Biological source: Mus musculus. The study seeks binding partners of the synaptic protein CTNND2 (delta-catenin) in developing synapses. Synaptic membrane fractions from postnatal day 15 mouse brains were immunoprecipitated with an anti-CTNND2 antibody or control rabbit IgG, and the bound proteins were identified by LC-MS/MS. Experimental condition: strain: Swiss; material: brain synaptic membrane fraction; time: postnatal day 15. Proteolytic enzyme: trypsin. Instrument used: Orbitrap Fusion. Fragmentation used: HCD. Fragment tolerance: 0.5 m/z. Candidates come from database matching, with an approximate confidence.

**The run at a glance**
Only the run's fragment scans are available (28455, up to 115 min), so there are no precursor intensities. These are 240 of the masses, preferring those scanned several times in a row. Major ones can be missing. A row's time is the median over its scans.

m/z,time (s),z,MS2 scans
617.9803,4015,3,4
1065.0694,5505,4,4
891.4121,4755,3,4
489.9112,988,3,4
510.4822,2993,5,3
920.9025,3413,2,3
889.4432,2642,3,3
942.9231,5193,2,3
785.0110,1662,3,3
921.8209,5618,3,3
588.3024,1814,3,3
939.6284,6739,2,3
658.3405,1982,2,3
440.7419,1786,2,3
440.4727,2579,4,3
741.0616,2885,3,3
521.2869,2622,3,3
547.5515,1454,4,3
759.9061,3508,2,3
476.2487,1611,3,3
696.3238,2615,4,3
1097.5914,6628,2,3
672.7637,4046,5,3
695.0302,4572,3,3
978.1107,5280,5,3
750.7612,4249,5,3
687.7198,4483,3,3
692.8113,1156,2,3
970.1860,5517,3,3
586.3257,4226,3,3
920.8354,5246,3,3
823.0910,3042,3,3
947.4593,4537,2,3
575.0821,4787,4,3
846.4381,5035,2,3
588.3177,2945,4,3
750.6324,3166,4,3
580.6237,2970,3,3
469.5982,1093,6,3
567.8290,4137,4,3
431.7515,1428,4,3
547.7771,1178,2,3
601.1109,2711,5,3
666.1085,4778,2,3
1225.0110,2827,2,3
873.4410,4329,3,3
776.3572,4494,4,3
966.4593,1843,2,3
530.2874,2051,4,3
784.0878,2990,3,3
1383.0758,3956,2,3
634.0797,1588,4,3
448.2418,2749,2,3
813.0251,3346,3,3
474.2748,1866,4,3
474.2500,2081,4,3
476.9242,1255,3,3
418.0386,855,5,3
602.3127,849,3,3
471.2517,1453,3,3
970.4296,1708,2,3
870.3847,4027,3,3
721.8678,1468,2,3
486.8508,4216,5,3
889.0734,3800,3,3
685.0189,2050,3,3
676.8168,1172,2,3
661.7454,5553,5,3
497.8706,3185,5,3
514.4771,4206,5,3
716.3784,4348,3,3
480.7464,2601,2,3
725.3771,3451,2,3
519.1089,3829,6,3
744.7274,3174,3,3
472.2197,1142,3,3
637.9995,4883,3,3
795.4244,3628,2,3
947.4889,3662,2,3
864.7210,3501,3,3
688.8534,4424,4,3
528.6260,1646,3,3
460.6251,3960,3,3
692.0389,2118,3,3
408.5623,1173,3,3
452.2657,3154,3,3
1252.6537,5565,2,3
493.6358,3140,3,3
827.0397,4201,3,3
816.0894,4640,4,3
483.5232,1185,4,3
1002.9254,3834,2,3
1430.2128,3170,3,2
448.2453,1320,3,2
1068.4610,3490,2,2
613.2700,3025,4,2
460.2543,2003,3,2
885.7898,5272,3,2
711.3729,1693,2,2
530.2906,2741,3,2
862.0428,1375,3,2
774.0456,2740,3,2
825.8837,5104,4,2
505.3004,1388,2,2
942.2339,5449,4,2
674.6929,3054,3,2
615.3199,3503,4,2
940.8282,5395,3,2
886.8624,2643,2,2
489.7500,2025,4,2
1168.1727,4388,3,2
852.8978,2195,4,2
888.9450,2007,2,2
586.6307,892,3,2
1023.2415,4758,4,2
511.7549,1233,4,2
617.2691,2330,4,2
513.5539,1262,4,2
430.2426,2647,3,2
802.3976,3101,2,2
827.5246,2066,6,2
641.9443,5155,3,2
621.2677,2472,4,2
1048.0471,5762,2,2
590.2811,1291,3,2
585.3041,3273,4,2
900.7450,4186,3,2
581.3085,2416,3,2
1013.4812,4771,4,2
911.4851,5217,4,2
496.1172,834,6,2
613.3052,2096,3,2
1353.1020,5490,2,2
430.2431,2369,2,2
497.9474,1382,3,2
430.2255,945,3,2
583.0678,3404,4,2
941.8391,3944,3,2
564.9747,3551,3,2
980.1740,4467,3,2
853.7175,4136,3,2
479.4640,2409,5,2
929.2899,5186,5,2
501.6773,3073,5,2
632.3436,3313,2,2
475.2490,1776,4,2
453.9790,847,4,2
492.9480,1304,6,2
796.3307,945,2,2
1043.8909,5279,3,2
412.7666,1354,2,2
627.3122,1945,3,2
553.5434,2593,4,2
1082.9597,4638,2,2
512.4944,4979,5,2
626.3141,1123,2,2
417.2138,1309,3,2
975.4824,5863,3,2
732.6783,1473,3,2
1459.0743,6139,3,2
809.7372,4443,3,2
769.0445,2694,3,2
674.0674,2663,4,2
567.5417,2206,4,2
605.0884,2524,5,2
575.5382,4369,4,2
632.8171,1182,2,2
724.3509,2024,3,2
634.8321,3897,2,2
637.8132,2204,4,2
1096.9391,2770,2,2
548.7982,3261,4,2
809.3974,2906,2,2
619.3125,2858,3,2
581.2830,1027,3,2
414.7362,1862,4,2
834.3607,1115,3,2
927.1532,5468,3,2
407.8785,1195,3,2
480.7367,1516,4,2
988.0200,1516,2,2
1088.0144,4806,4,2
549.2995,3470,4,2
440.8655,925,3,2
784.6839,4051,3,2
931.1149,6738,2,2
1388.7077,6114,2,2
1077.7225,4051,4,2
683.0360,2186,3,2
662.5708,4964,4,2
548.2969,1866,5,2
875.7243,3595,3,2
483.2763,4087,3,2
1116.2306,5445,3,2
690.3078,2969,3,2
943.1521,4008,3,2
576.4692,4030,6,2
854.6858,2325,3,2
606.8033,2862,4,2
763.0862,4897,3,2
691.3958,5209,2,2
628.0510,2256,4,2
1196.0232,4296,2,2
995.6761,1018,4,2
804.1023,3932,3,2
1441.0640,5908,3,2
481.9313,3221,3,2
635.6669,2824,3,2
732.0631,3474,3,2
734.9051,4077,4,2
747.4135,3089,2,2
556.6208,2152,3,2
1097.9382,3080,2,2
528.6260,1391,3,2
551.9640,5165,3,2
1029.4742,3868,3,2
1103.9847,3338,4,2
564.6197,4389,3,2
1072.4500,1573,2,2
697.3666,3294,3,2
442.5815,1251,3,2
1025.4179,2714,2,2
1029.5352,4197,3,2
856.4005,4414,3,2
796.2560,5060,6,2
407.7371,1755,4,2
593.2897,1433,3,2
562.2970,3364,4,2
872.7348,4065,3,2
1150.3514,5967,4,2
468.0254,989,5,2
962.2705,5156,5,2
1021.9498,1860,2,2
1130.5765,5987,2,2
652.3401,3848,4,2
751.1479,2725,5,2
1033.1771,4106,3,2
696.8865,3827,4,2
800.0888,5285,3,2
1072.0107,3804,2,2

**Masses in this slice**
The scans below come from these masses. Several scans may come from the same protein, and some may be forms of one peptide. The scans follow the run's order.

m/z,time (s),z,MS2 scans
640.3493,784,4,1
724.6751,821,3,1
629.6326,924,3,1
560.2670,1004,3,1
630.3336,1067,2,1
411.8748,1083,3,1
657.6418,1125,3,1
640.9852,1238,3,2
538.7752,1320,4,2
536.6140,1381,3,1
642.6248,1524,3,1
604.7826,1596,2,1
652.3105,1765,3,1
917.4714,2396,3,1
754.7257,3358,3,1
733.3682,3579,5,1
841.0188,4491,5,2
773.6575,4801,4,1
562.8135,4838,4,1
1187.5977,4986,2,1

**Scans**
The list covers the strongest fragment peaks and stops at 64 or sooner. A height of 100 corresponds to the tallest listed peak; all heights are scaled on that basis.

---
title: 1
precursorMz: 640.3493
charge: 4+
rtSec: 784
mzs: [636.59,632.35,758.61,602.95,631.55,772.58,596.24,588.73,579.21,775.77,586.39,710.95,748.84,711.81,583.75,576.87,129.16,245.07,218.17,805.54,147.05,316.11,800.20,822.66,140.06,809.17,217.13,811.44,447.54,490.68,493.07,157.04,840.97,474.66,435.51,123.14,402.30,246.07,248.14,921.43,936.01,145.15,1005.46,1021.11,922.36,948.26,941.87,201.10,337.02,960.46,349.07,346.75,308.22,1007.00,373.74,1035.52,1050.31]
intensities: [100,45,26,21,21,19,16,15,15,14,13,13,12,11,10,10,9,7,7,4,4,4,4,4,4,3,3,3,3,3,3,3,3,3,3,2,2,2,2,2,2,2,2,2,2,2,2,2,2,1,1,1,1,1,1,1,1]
Likeliest peptide: FPSTGVDTMPYWNLLPPKRPIK at M+1
Certainty: low
Protein: Mediator of RNA polymerase II transcription subunit 24 (Med24, Q99K74), if the peptide is right
Annotation:
y10++	588.73
b13++	748.84
y1-H2O+	129.16
b2+	245.07
y1+	147.05
y13++	811.44

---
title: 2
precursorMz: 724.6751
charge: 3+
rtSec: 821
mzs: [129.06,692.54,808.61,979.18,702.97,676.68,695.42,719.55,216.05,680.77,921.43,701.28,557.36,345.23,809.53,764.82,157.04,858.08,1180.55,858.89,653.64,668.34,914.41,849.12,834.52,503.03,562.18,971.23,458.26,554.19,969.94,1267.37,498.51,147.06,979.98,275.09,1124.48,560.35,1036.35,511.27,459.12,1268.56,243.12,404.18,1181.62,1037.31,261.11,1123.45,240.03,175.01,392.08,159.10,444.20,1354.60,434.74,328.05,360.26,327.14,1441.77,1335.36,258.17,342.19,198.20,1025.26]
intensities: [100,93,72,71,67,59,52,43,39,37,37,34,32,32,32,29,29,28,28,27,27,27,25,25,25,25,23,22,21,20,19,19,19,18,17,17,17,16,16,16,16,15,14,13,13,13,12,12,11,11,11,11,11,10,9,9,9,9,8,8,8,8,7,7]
Likeliest peptide: SKELVSSSSSGSDSDSEVEKK
Certainty: very high
Protein: Activated RNA polymerase II transcriptional coactivator p15 (Sub1, P11031)
Annotation:
y1-H2O+	129.06
y16++	808.61
y19++	979.18
y6+	719.55
b2+	216.05
y8+	921.43
b5+	557.36
b3+	345.23
y15++	764.82
y17++	858.08
y11+	1180.55
y18++	914.41
y17-H2O++	849.12
y7+	834.52
y10++	562.18
b4+	458.26
y19-H2O++	969.94
y1+	147.06
y2+	275.09
y3+	404.18
y11+ 13C	1181.62
y10+	1123.45
y13+	1354.60
y6++	360.26
b3-H2O+	327.14
y14+	1441.77
y2-NH3+	258.17
b2-H2O+	198.20

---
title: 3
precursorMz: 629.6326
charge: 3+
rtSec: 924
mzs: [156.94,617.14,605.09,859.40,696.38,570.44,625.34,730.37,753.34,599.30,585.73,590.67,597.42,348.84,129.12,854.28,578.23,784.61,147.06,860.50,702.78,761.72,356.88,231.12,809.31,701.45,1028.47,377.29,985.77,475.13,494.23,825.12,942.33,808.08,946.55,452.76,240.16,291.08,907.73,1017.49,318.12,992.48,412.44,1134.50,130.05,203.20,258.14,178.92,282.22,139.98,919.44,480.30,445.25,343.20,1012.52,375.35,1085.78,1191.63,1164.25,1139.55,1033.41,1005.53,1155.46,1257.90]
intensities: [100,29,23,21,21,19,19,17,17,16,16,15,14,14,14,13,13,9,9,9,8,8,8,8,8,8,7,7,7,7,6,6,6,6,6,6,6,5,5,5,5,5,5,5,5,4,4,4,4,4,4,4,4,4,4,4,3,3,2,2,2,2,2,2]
Likeliest peptide: RASQSSLESSTGPSYSRS
Certainty: very high
Protein: Regulating synaptic membrane exocytosis protein 2 (Rims2, Q9EQZ7)
Annotation:
b6+	617.14
b8+	859.40
y6+	696.38
y11-H2O++	570.44
b7+	730.37
y7+	753.34
y5+	599.30
y6++	348.84
a1+	129.12
y8+	854.28
b8+ 13C	860.50
y10+	1028.47
y7++	377.29
y4-H2O+	494.23
b9+	946.55
b11+	1134.50
b12+	1191.63
y11-H2O+	1139.55
b10+	1033.41

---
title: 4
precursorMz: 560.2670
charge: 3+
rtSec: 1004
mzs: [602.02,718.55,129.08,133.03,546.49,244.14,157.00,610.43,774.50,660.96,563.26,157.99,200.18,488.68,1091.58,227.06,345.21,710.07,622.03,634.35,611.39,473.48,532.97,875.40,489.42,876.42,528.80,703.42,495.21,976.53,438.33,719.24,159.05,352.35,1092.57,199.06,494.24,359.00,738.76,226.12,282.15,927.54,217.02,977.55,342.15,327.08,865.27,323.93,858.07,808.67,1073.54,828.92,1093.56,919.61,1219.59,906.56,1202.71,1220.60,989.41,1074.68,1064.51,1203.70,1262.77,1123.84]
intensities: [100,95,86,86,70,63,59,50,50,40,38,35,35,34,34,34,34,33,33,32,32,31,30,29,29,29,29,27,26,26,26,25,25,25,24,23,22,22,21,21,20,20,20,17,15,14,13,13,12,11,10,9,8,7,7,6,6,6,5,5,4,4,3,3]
Likeliest peptide: DQDTQDTTATEKGLR
Certainty: very high
Protein: Neurocan core protein (Ncan, P55066)
Annotation:
y13++	718.55
y10++	546.49
b2+	244.14
y11++	610.43
y7+	774.50
y12++	660.96
b9++ or y9++	488.68
y10+	1091.58
b2-NH3+	227.06
y3+	345.21
y8+	875.40
y6+	703.42
y9+	976.53
y8++	438.33
y6++ or b6++	352.35
y10+ 13C	1092.57
b2-H2O+	226.12
y9+ 13C	977.55
b3-NH3+	342.15
y10-H2O+	1073.54
y11+	1219.59
y11-NH3+	1202.71
y11+ 13C	1220.60
y10-H2O+ 13C	1074.68
y11-NH3+ 13C	1203.70

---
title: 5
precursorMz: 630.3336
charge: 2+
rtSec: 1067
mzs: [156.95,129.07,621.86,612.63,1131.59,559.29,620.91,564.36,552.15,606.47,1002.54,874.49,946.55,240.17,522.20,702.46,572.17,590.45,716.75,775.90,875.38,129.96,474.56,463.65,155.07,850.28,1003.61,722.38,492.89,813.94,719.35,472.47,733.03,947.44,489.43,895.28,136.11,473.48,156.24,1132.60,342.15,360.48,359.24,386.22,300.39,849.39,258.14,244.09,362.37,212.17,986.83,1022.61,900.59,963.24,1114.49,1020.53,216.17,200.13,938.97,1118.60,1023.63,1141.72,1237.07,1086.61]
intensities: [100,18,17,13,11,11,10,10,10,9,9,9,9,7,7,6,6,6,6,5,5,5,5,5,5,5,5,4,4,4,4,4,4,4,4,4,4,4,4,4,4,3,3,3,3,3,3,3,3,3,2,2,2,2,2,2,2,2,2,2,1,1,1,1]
Likeliest peptide: KEQSDISISPR
Certainty: very high
Protein: Arginine/serine-rich coiled-coil protein 2 (Rsrc2, S4R2L4)
Annotation:
y1-H2O+	156.95
y10+	1131.59
y5+	559.29
y9+	1002.54
y8+	874.49
b2-H2O+	240.17
y8+ 13C	875.38
y9+ 13C	1003.61
y4+	472.47
y10+ 13C	1132.60
y3+	359.24
b3+	386.22
b2+	258.14
y10-NH3+	1114.49

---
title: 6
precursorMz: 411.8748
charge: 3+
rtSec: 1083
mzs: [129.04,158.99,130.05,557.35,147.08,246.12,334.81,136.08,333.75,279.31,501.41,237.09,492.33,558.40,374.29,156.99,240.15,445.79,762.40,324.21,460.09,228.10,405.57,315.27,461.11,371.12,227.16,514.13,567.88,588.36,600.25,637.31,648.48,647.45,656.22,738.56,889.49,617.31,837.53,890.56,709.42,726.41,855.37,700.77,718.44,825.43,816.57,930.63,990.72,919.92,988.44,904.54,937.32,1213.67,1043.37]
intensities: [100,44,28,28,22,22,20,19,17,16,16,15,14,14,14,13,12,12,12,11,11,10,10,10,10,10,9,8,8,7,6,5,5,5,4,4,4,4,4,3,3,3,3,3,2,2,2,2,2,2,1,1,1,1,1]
Likeliest peptide: [+42.0106]-GDEKDSWKVK
Certainty: very high
Protein: Cyclin-dependent kinase 11B (Cdk11b, P24788)
Annotation:
y1-H2O+	129.04
imm. W	158.99
y1+	147.08
y2+	246.12
y8-H2O++	501.41
b4++	237.09
y3+	374.29
y7++	445.79
y6+	762.40
y5++	324.21
y2-H2O+	228.10
y5-H2O++	315.27
y9++	567.88
y5+	647.45
b6-H2O+	656.22
b8+	988.44

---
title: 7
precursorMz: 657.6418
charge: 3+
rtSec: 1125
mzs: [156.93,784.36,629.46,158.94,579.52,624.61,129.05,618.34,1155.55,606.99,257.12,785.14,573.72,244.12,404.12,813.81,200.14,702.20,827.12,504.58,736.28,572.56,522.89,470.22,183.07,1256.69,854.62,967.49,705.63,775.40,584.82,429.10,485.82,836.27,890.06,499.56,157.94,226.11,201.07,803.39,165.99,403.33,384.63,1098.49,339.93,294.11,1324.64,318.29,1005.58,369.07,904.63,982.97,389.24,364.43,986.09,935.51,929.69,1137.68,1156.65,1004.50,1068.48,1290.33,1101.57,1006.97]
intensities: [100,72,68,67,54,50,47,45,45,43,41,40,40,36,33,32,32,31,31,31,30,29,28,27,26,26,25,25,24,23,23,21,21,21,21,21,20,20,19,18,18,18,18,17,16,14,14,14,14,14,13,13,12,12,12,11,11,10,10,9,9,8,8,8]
Likeliest peptide: AQGM[+15.9949]PTLTSTSSEGHPEPK
Certainty: very high
Protein: Neurocan core protein (Ncan, P55066)
Annotation:
y15++	784.36
y1-H2O+	129.05
y11+	1155.55
b3+	257.12
y2+	244.12
b4+	404.12
b2+	200.14
y14++	736.28
y16+++	572.56
y4+	470.22
b2-NH3+	183.07
y9+	967.49
y15-H2O++ or y7-H2O+	775.40
y2-H2O+	226.11
y11+ 13C	1156.65
b10+	1004.50
y10+	1068.48

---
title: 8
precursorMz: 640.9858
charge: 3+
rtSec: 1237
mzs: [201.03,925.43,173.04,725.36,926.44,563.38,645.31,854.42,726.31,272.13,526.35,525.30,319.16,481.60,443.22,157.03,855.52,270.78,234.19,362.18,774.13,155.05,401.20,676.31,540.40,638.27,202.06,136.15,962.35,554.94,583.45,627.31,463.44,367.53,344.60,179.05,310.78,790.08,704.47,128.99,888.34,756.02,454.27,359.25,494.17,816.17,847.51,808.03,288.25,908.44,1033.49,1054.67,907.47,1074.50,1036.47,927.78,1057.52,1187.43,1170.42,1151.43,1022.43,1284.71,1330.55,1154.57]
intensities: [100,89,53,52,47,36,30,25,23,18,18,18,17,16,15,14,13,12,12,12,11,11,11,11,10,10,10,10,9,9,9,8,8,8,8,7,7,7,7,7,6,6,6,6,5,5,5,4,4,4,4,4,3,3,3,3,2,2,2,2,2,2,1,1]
Likeliest peptide: TARNPPPLDANEPDNTAK
Certainty: very high
Protein: Lipoyl synthase, mitochondrial (Lias, Q99M04)
Annotation:
y2-NH3+	201.03
b2+	173.04
y6+	645.31
y3+	319.16
b9++	481.60
b4+	443.22
b5++	270.78
b2-H2O+	155.05
b5+	540.40
b9+	962.35
y6-H2O+	627.31
b7++	367.53
y1-H2O+	128.99
y8+	888.34
b8+	847.51
b10+	1033.49
y10+	1074.50
y11+	1187.43
y12+	1284.71

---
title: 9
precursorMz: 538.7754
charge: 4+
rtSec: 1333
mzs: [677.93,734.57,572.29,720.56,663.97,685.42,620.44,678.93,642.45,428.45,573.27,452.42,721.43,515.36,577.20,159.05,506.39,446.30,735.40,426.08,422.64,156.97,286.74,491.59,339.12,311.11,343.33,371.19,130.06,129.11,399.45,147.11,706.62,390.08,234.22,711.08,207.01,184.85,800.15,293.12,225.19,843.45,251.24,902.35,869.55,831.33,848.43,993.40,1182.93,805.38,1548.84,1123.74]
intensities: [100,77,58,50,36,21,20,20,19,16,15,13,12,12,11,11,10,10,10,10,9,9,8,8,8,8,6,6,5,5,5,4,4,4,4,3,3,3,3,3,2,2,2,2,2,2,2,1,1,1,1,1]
Likeliest peptide: DYPRRANHWSAIIGGSHSK
Certainty: high
Protein: Spondin-1 (Spon1, Q8VCC9)
Annotation:
b11++	677.93
b12++	734.57
y6+	572.29
y7+	685.42
b10++	642.45
b7-H2O++ or b10+++	428.45
y6+ 13C	573.27
b11+++	452.42
y5+	515.36
imm. W	159.05
y6++	286.74
y7++	343.33
y3+	371.19
y1-NH3+	130.06
y1-H2O+	129.11
y1+	147.11
y2+	234.22
y9+	869.55

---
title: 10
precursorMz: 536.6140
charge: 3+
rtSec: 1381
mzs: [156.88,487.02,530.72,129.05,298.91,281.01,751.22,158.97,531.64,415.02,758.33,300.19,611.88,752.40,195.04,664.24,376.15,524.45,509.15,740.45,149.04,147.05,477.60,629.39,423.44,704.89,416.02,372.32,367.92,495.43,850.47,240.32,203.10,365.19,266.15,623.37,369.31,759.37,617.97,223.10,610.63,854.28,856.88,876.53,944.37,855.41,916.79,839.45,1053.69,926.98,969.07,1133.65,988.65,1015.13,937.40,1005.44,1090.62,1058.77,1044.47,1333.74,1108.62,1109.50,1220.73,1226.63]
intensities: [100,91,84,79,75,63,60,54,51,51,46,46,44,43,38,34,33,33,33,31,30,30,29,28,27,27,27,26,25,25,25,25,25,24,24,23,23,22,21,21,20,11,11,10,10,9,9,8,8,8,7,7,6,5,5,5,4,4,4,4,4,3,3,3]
Likeliest peptide: KELEEEVSNFQKK
Certainty: very high
Protein: Septin-11 (Septin11, Q8C1B7)
Annotation:
prec-H2O+++	530.72
y1-H2O+	129.05
y6+	751.22
b6+	758.33
y5+	664.24
y6++	376.15
y12++	740.45
y1+	147.05
b5+	629.39
y7+	850.47
b6+ 13C	759.37
b8+	944.37
b7-H2O+	839.45
y9-H2O+	1090.62
y9+	1108.62

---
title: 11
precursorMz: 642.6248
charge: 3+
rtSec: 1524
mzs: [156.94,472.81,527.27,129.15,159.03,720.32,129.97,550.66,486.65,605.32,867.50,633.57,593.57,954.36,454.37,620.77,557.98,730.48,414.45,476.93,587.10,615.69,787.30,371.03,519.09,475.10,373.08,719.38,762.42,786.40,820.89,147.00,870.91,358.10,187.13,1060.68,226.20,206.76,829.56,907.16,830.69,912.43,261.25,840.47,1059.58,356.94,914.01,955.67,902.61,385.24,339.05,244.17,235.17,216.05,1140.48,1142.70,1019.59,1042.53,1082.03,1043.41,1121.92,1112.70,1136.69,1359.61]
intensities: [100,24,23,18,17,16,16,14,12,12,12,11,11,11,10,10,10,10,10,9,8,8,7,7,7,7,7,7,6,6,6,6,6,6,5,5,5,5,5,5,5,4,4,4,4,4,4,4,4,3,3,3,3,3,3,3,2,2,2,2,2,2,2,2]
Likeliest peptide: GKERDEAWSFDGASENK
Certainty: very high
Protein: Phosphatase and actin regulator 3 (Phactr3, Q8BYK5)
Annotation:
y1-H2O+	129.15
imm. W	159.03
y7+	720.32
b8++	486.65
y6+	605.32
y8+	867.50
y9+	954.36
b4-NH3+ or b12-H2O+++	454.37
y3-NH3+	373.08
y13-H2O++	719.38
b7+	786.40
y1+	147.00
y15++	870.91
y2+	261.25
b9+	1059.58
y2-NH3+	244.17
y10+	1140.48
b9-NH3+	1042.53
b9-NH3+ 13C	1043.41

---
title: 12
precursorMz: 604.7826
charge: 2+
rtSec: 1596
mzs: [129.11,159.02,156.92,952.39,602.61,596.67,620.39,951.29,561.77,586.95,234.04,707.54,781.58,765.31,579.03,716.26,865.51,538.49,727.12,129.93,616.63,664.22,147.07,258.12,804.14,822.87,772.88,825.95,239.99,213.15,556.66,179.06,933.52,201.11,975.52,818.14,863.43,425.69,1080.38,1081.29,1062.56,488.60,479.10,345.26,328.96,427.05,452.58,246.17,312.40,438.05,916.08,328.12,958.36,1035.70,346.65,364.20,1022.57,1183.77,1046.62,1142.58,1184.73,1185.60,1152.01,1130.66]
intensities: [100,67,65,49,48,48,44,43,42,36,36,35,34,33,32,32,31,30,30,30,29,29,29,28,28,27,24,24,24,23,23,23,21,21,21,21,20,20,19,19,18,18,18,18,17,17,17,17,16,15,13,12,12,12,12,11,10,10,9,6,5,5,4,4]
Likeliest peptide: KEWTWDESK
Certainty: very high
Protein: Carboxyl-terminal PDZ ligand of neuronal nitric oxide synthase protein (Nos1ap, Q9D3A8)
Annotation:
y1-H2O+	129.11
imm. W	159.02
prec-NH3++	596.67
y7+	951.29
y2+	234.04
y6+	765.31
y5+	664.22
y1+	147.07
b2+	258.12
b2-H2O+	239.99
y8+	1080.38
b7-NH3+	958.36

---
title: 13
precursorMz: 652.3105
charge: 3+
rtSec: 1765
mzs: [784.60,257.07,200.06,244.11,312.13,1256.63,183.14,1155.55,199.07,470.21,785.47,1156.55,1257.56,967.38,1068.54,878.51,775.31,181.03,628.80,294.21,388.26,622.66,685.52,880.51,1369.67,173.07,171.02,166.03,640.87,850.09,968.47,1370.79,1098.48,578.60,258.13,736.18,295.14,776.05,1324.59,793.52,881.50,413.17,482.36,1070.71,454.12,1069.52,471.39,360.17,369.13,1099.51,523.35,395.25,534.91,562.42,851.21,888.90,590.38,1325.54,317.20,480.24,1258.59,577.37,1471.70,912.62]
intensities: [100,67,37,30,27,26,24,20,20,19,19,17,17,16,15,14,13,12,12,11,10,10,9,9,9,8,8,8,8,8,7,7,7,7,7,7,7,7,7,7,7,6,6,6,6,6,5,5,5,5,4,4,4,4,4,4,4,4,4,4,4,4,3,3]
Compared with scan 7, the neutral mass is about 15.99 Da lighter. Shared peaks include scan 7's b3+, y2+, y4+, y9+, y10+, y11+, y14++ and y15++. Shifted by that mass: that scan's b4+ to 388.26.
Likeliest peptide: AQGMPTLTSTSSEGHPEPK
Certainty: very high
Protein: Neurocan core protein (Ncan, P55066)
Annotation:
y15++	784.60
b3+	257.07
b2+	200.06
y2+	244.11
y12+	1256.63
b2-NH3+	183.14
y11+	1155.55
y4+	470.21
y11+ 13C	1156.55
y12+ 13C	1257.56
y9+	967.38
y10+	1068.54
y17++	878.51
y7-H2O+ or y15-H2O++	775.31
y12++ or y18+++	628.80
b4+	388.26
y13++	685.52
y8+	880.51
y13+	1369.67
y16++	850.09
y9+ 13C	968.47
y13+ 13C	1370.79
y11++	578.60
y14++	736.18
y7+	793.52
y8+ 13C	881.50
y10+ 13C	1069.52
y4+ 13C	471.39
a4+	360.17
y10++	534.91
y5-NH3+	590.38

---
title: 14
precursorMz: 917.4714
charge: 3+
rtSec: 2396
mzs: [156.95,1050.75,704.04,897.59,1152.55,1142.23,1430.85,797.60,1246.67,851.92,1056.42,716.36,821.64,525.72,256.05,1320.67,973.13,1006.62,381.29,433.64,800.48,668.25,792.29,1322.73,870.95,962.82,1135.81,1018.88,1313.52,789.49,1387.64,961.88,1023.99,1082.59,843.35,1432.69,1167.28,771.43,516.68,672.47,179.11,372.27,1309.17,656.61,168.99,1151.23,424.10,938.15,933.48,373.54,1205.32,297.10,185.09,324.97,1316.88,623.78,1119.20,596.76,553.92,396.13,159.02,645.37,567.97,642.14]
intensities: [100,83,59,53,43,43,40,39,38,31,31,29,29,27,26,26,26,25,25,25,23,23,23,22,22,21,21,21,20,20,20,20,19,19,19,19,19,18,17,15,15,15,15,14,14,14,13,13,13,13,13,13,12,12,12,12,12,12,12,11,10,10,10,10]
Likeliest peptide: AAEEKEPAAPASPAPSPVPSPTPAQPQK
Certainty: high
Protein: MAP7 domain-containing protein 1 (Map7d1, A2AJI0)
Annotation:
y10+	1050.75
b9+	897.59
b12+	1152.55
y14+	1430.85
y12+	1246.67
y14++	716.36
b14+	1320.67
y6+	668.25
y17++	843.35
y3+	372.27

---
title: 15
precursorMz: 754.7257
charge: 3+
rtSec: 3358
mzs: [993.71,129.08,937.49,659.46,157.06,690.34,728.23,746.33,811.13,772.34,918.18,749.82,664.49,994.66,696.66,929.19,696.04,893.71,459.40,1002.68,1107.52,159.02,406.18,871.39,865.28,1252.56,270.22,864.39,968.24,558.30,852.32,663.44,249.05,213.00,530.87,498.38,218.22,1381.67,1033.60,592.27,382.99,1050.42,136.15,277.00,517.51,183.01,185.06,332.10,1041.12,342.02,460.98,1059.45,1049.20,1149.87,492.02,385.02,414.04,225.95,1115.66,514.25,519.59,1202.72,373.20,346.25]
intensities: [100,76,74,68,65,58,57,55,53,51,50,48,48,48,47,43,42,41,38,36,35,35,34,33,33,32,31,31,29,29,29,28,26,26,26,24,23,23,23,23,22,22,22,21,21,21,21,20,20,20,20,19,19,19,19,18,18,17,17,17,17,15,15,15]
Likeliest peptide: M[+15.9949]EEEIRQQSDEVLTVIKAK
Certainty: very high
Protein: Spondin-1 (Spon1, Q8VCC9)
Annotation:
y17++	993.71
y1-H2O+	129.08
y6+	659.46
y7+	772.34
b11++	696.66
y16++	929.19
y4+	459.40
b3+	406.18
y8+	871.39
y15++	864.39
y5+ or y10++	558.30
a2+	249.05
b8++	530.87
y2+	218.22
b2+	277.00
y9-H2O++	492.02
y10+	1115.66
y11+	1202.72
y3+	346.25

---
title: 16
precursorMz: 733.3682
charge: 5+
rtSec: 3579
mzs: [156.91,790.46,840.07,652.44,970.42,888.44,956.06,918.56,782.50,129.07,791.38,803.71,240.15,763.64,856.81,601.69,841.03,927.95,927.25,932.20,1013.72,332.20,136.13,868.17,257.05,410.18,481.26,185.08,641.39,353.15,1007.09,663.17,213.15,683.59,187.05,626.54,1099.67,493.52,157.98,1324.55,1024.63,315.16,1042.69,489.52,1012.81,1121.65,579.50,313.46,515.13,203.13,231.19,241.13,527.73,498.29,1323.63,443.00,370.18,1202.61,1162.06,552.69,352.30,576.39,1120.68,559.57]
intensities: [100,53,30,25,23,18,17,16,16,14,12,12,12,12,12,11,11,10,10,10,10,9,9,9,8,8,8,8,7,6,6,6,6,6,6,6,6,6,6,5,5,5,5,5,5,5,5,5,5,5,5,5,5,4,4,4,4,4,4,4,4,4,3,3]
Likeliest peptide: QQIGAQEGGPFRAPSVETMVLYTGEKPSEKDQGK
Certainty: very high
Protein: Large ribosomal subunit protein bL32m (Mrpl32, Q9DCI9)
Annotation:
y14++	790.46
y15++	840.07
y12++	652.44
y27+++	970.42
y8+	888.44
y17++	956.06
b18-H2O++	918.56
y1-H2O+ or b2++	129.07
b2-NH3+	240.15
y11++	601.69
b18++	927.95
y25+++	932.20
y3+	332.20
imm. Y	136.13
b17-H2O++	868.17
b2+	257.05
b4-NH3+	410.18
b5-NH3+	481.26
y2-NH3+	187.05
y3-NH3+	315.16
b20++	1042.69
b5+	498.29
b13-NH3+	1323.63
b3+	370.18
y11+	1202.61
y21++	1162.06

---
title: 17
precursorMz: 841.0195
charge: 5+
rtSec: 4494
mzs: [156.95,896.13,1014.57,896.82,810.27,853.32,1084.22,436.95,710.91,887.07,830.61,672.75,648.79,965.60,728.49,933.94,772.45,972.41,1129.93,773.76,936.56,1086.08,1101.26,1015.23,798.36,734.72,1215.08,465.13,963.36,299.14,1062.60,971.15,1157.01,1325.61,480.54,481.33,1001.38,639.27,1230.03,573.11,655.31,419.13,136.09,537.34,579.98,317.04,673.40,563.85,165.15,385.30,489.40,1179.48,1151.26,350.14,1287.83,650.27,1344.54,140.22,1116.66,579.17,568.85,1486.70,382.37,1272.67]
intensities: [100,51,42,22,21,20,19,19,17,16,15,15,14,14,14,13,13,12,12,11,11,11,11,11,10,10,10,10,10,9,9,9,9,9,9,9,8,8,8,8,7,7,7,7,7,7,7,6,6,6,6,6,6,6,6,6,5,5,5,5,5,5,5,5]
Likeliest peptide: unidentified

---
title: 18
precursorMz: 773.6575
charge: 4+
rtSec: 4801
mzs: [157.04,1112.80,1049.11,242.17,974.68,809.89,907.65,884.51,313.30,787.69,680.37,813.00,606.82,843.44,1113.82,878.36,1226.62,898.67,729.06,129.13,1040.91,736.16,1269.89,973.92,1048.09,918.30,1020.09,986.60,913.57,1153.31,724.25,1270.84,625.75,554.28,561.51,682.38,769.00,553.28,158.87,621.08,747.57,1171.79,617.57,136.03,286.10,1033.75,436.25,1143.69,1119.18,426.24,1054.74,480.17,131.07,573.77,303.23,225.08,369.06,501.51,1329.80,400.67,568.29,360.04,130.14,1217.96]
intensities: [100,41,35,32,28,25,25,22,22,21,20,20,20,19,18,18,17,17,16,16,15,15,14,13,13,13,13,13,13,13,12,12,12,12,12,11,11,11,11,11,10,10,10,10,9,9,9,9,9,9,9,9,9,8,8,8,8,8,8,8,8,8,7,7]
Likeliest peptide: LQALQSQVEFLEQSMVDKSLVSRQEAK
Certainty: very high
Protein: Unconventional myosin-XVIIIa (Myo18a, Q9JMH9)
Annotation:
b3++	157.04
y19++	1112.80
b2+	242.17
y17++	974.68
b16-H2O++	907.65
b3+	313.30
y12++	680.37
y21++	1226.62
y1-H2O+	129.13
y22++	1269.89
b17++	973.92
y18++	1048.09
y16++	918.30
y8-NH3+	913.57
b5+	554.28
b4+	426.24
b2-NH3+	225.08
y6++	360.04
y21-NH3++	1217.96

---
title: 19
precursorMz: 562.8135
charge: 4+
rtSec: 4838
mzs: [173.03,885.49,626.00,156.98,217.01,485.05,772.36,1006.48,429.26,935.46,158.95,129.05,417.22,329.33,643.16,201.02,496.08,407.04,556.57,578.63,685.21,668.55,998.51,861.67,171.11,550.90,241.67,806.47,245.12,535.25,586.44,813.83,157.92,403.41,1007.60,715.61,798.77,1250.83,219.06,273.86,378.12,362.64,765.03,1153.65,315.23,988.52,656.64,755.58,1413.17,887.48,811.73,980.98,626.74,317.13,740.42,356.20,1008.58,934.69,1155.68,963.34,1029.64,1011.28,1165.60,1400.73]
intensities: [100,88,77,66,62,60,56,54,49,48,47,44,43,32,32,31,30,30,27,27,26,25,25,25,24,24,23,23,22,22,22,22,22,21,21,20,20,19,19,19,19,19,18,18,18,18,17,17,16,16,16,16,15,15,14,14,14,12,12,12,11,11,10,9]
Likeliest peptide: SLGRTAEGLLPFAEAEAFLKK
Certainty: very high
Protein: MAP7 domain-containing protein 1 (Map7d1, A2AJI0)
Annotation:
a2+	173.03
b9+	885.49
y11++	626.00
b8+	772.36
y9+	1006.48
y8+	935.46
y1-H2O+	129.05
b2+	201.02
y16+++	578.63
b10+	998.51
y7+	806.47
y4+	535.25
y9+ 13C	1007.60
y10+	1153.65
y9-H2O+	988.52

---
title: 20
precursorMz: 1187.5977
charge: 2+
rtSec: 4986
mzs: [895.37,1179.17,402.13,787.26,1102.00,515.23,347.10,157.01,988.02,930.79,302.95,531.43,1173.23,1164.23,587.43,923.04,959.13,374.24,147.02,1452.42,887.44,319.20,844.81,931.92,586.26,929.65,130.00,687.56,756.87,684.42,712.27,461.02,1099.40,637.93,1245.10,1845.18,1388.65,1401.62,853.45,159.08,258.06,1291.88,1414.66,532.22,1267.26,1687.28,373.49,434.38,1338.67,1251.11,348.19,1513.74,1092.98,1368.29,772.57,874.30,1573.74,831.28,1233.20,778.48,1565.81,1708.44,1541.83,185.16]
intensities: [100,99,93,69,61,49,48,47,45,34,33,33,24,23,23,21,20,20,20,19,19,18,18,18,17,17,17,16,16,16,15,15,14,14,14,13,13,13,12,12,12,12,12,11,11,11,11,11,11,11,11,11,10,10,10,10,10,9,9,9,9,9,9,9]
Likeliest peptide: [+42.0106]-MEVLATDTASQQERLQAIAEK
Certainty: very high
Protein: Paralemmin-1 (Palm, Q9Z0P4)
Annotation:
y16++	895.37
b3+	402.13
y14++	787.26
b4+	515.23
y3+	347.10
y17++	930.79
b2+	302.95
y5+	531.43
a3+	374.24
y1+	147.02
b5+	586.26
y1-NH3+	130.00
y2-H2O+	258.06
y7+	772.57

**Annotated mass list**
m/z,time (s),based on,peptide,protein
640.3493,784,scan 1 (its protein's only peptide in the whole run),FPSTGVDTMPYWNLLPPKRPIK at M+1 (only a guess),"Med24, if the peptide is right (rests on one peptide)"
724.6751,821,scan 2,SKELVSSSSSGSDSDSEVEKK,Sub1
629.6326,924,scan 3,RASQSSLESSTGPSYSRS,Rims2
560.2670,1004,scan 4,DQDTQDTTATEKGLR,Ncan
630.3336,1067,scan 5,KEQSDISISPR,Rsrc2
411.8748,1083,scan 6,[+42.0106]-GDEKDSWKVK,Cdk11b
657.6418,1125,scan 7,AQGM[+15.9949]PTLTSTSSEGHPEPK,Ncan
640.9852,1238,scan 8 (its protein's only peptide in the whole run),TARNPPPLDANEPDNTAK,Lias (rests on one peptide)
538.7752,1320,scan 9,DYPRRANHWSAIIGGSHSK,Spon1
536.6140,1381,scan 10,KELEEEVSNFQKK,Septin11
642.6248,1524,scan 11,GKERDEAWSFDGASENK,Phactr3
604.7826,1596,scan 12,KEWTWDESK,Nos1ap
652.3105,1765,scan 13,AQGMPTLTSTSSEGHPEPK,Ncan
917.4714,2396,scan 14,AAEEKEPAAPASPAPSPVPSPTPAQPQK,Map7d1
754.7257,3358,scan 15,M[+15.9949]EEEIRQQSDEVLTVIKAK,Spon1
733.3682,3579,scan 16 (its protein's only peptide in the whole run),QQIGAQEGGPFRAPSVETMVLYTGEKPSEKDQGK,Mrpl32 (rests on one peptide)
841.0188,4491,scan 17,unlabelled,-
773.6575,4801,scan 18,LQALQSQVEFLEQSMVDKSLVSRQEAK,Myo18a
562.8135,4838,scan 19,SLGRTAEGLLPFAEAEAFLKK,Map7d1
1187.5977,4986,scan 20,[+42.0106]-MEVLATDTASQQERLQAIAEK,Palm

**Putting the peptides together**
- Scans 4, 7 and 13: 2 peptides of Neurocan core protein (Ncan, P55066). These scans cover residues 23-37 and 859-877 of its 1268 residues.
- Scans 9 and 15: 2 peptides of Spondin-1 (Spon1, Q8VCC9). These scans cover residues 223-241 and 268-286 of its 807 residues.
- Scans 14 and 19: 2 peptides of MAP7 domain-containing protein 1 (Map7d1, A2AJI0). These scans cover residues 533-560 and 814-834 of its 846 residues.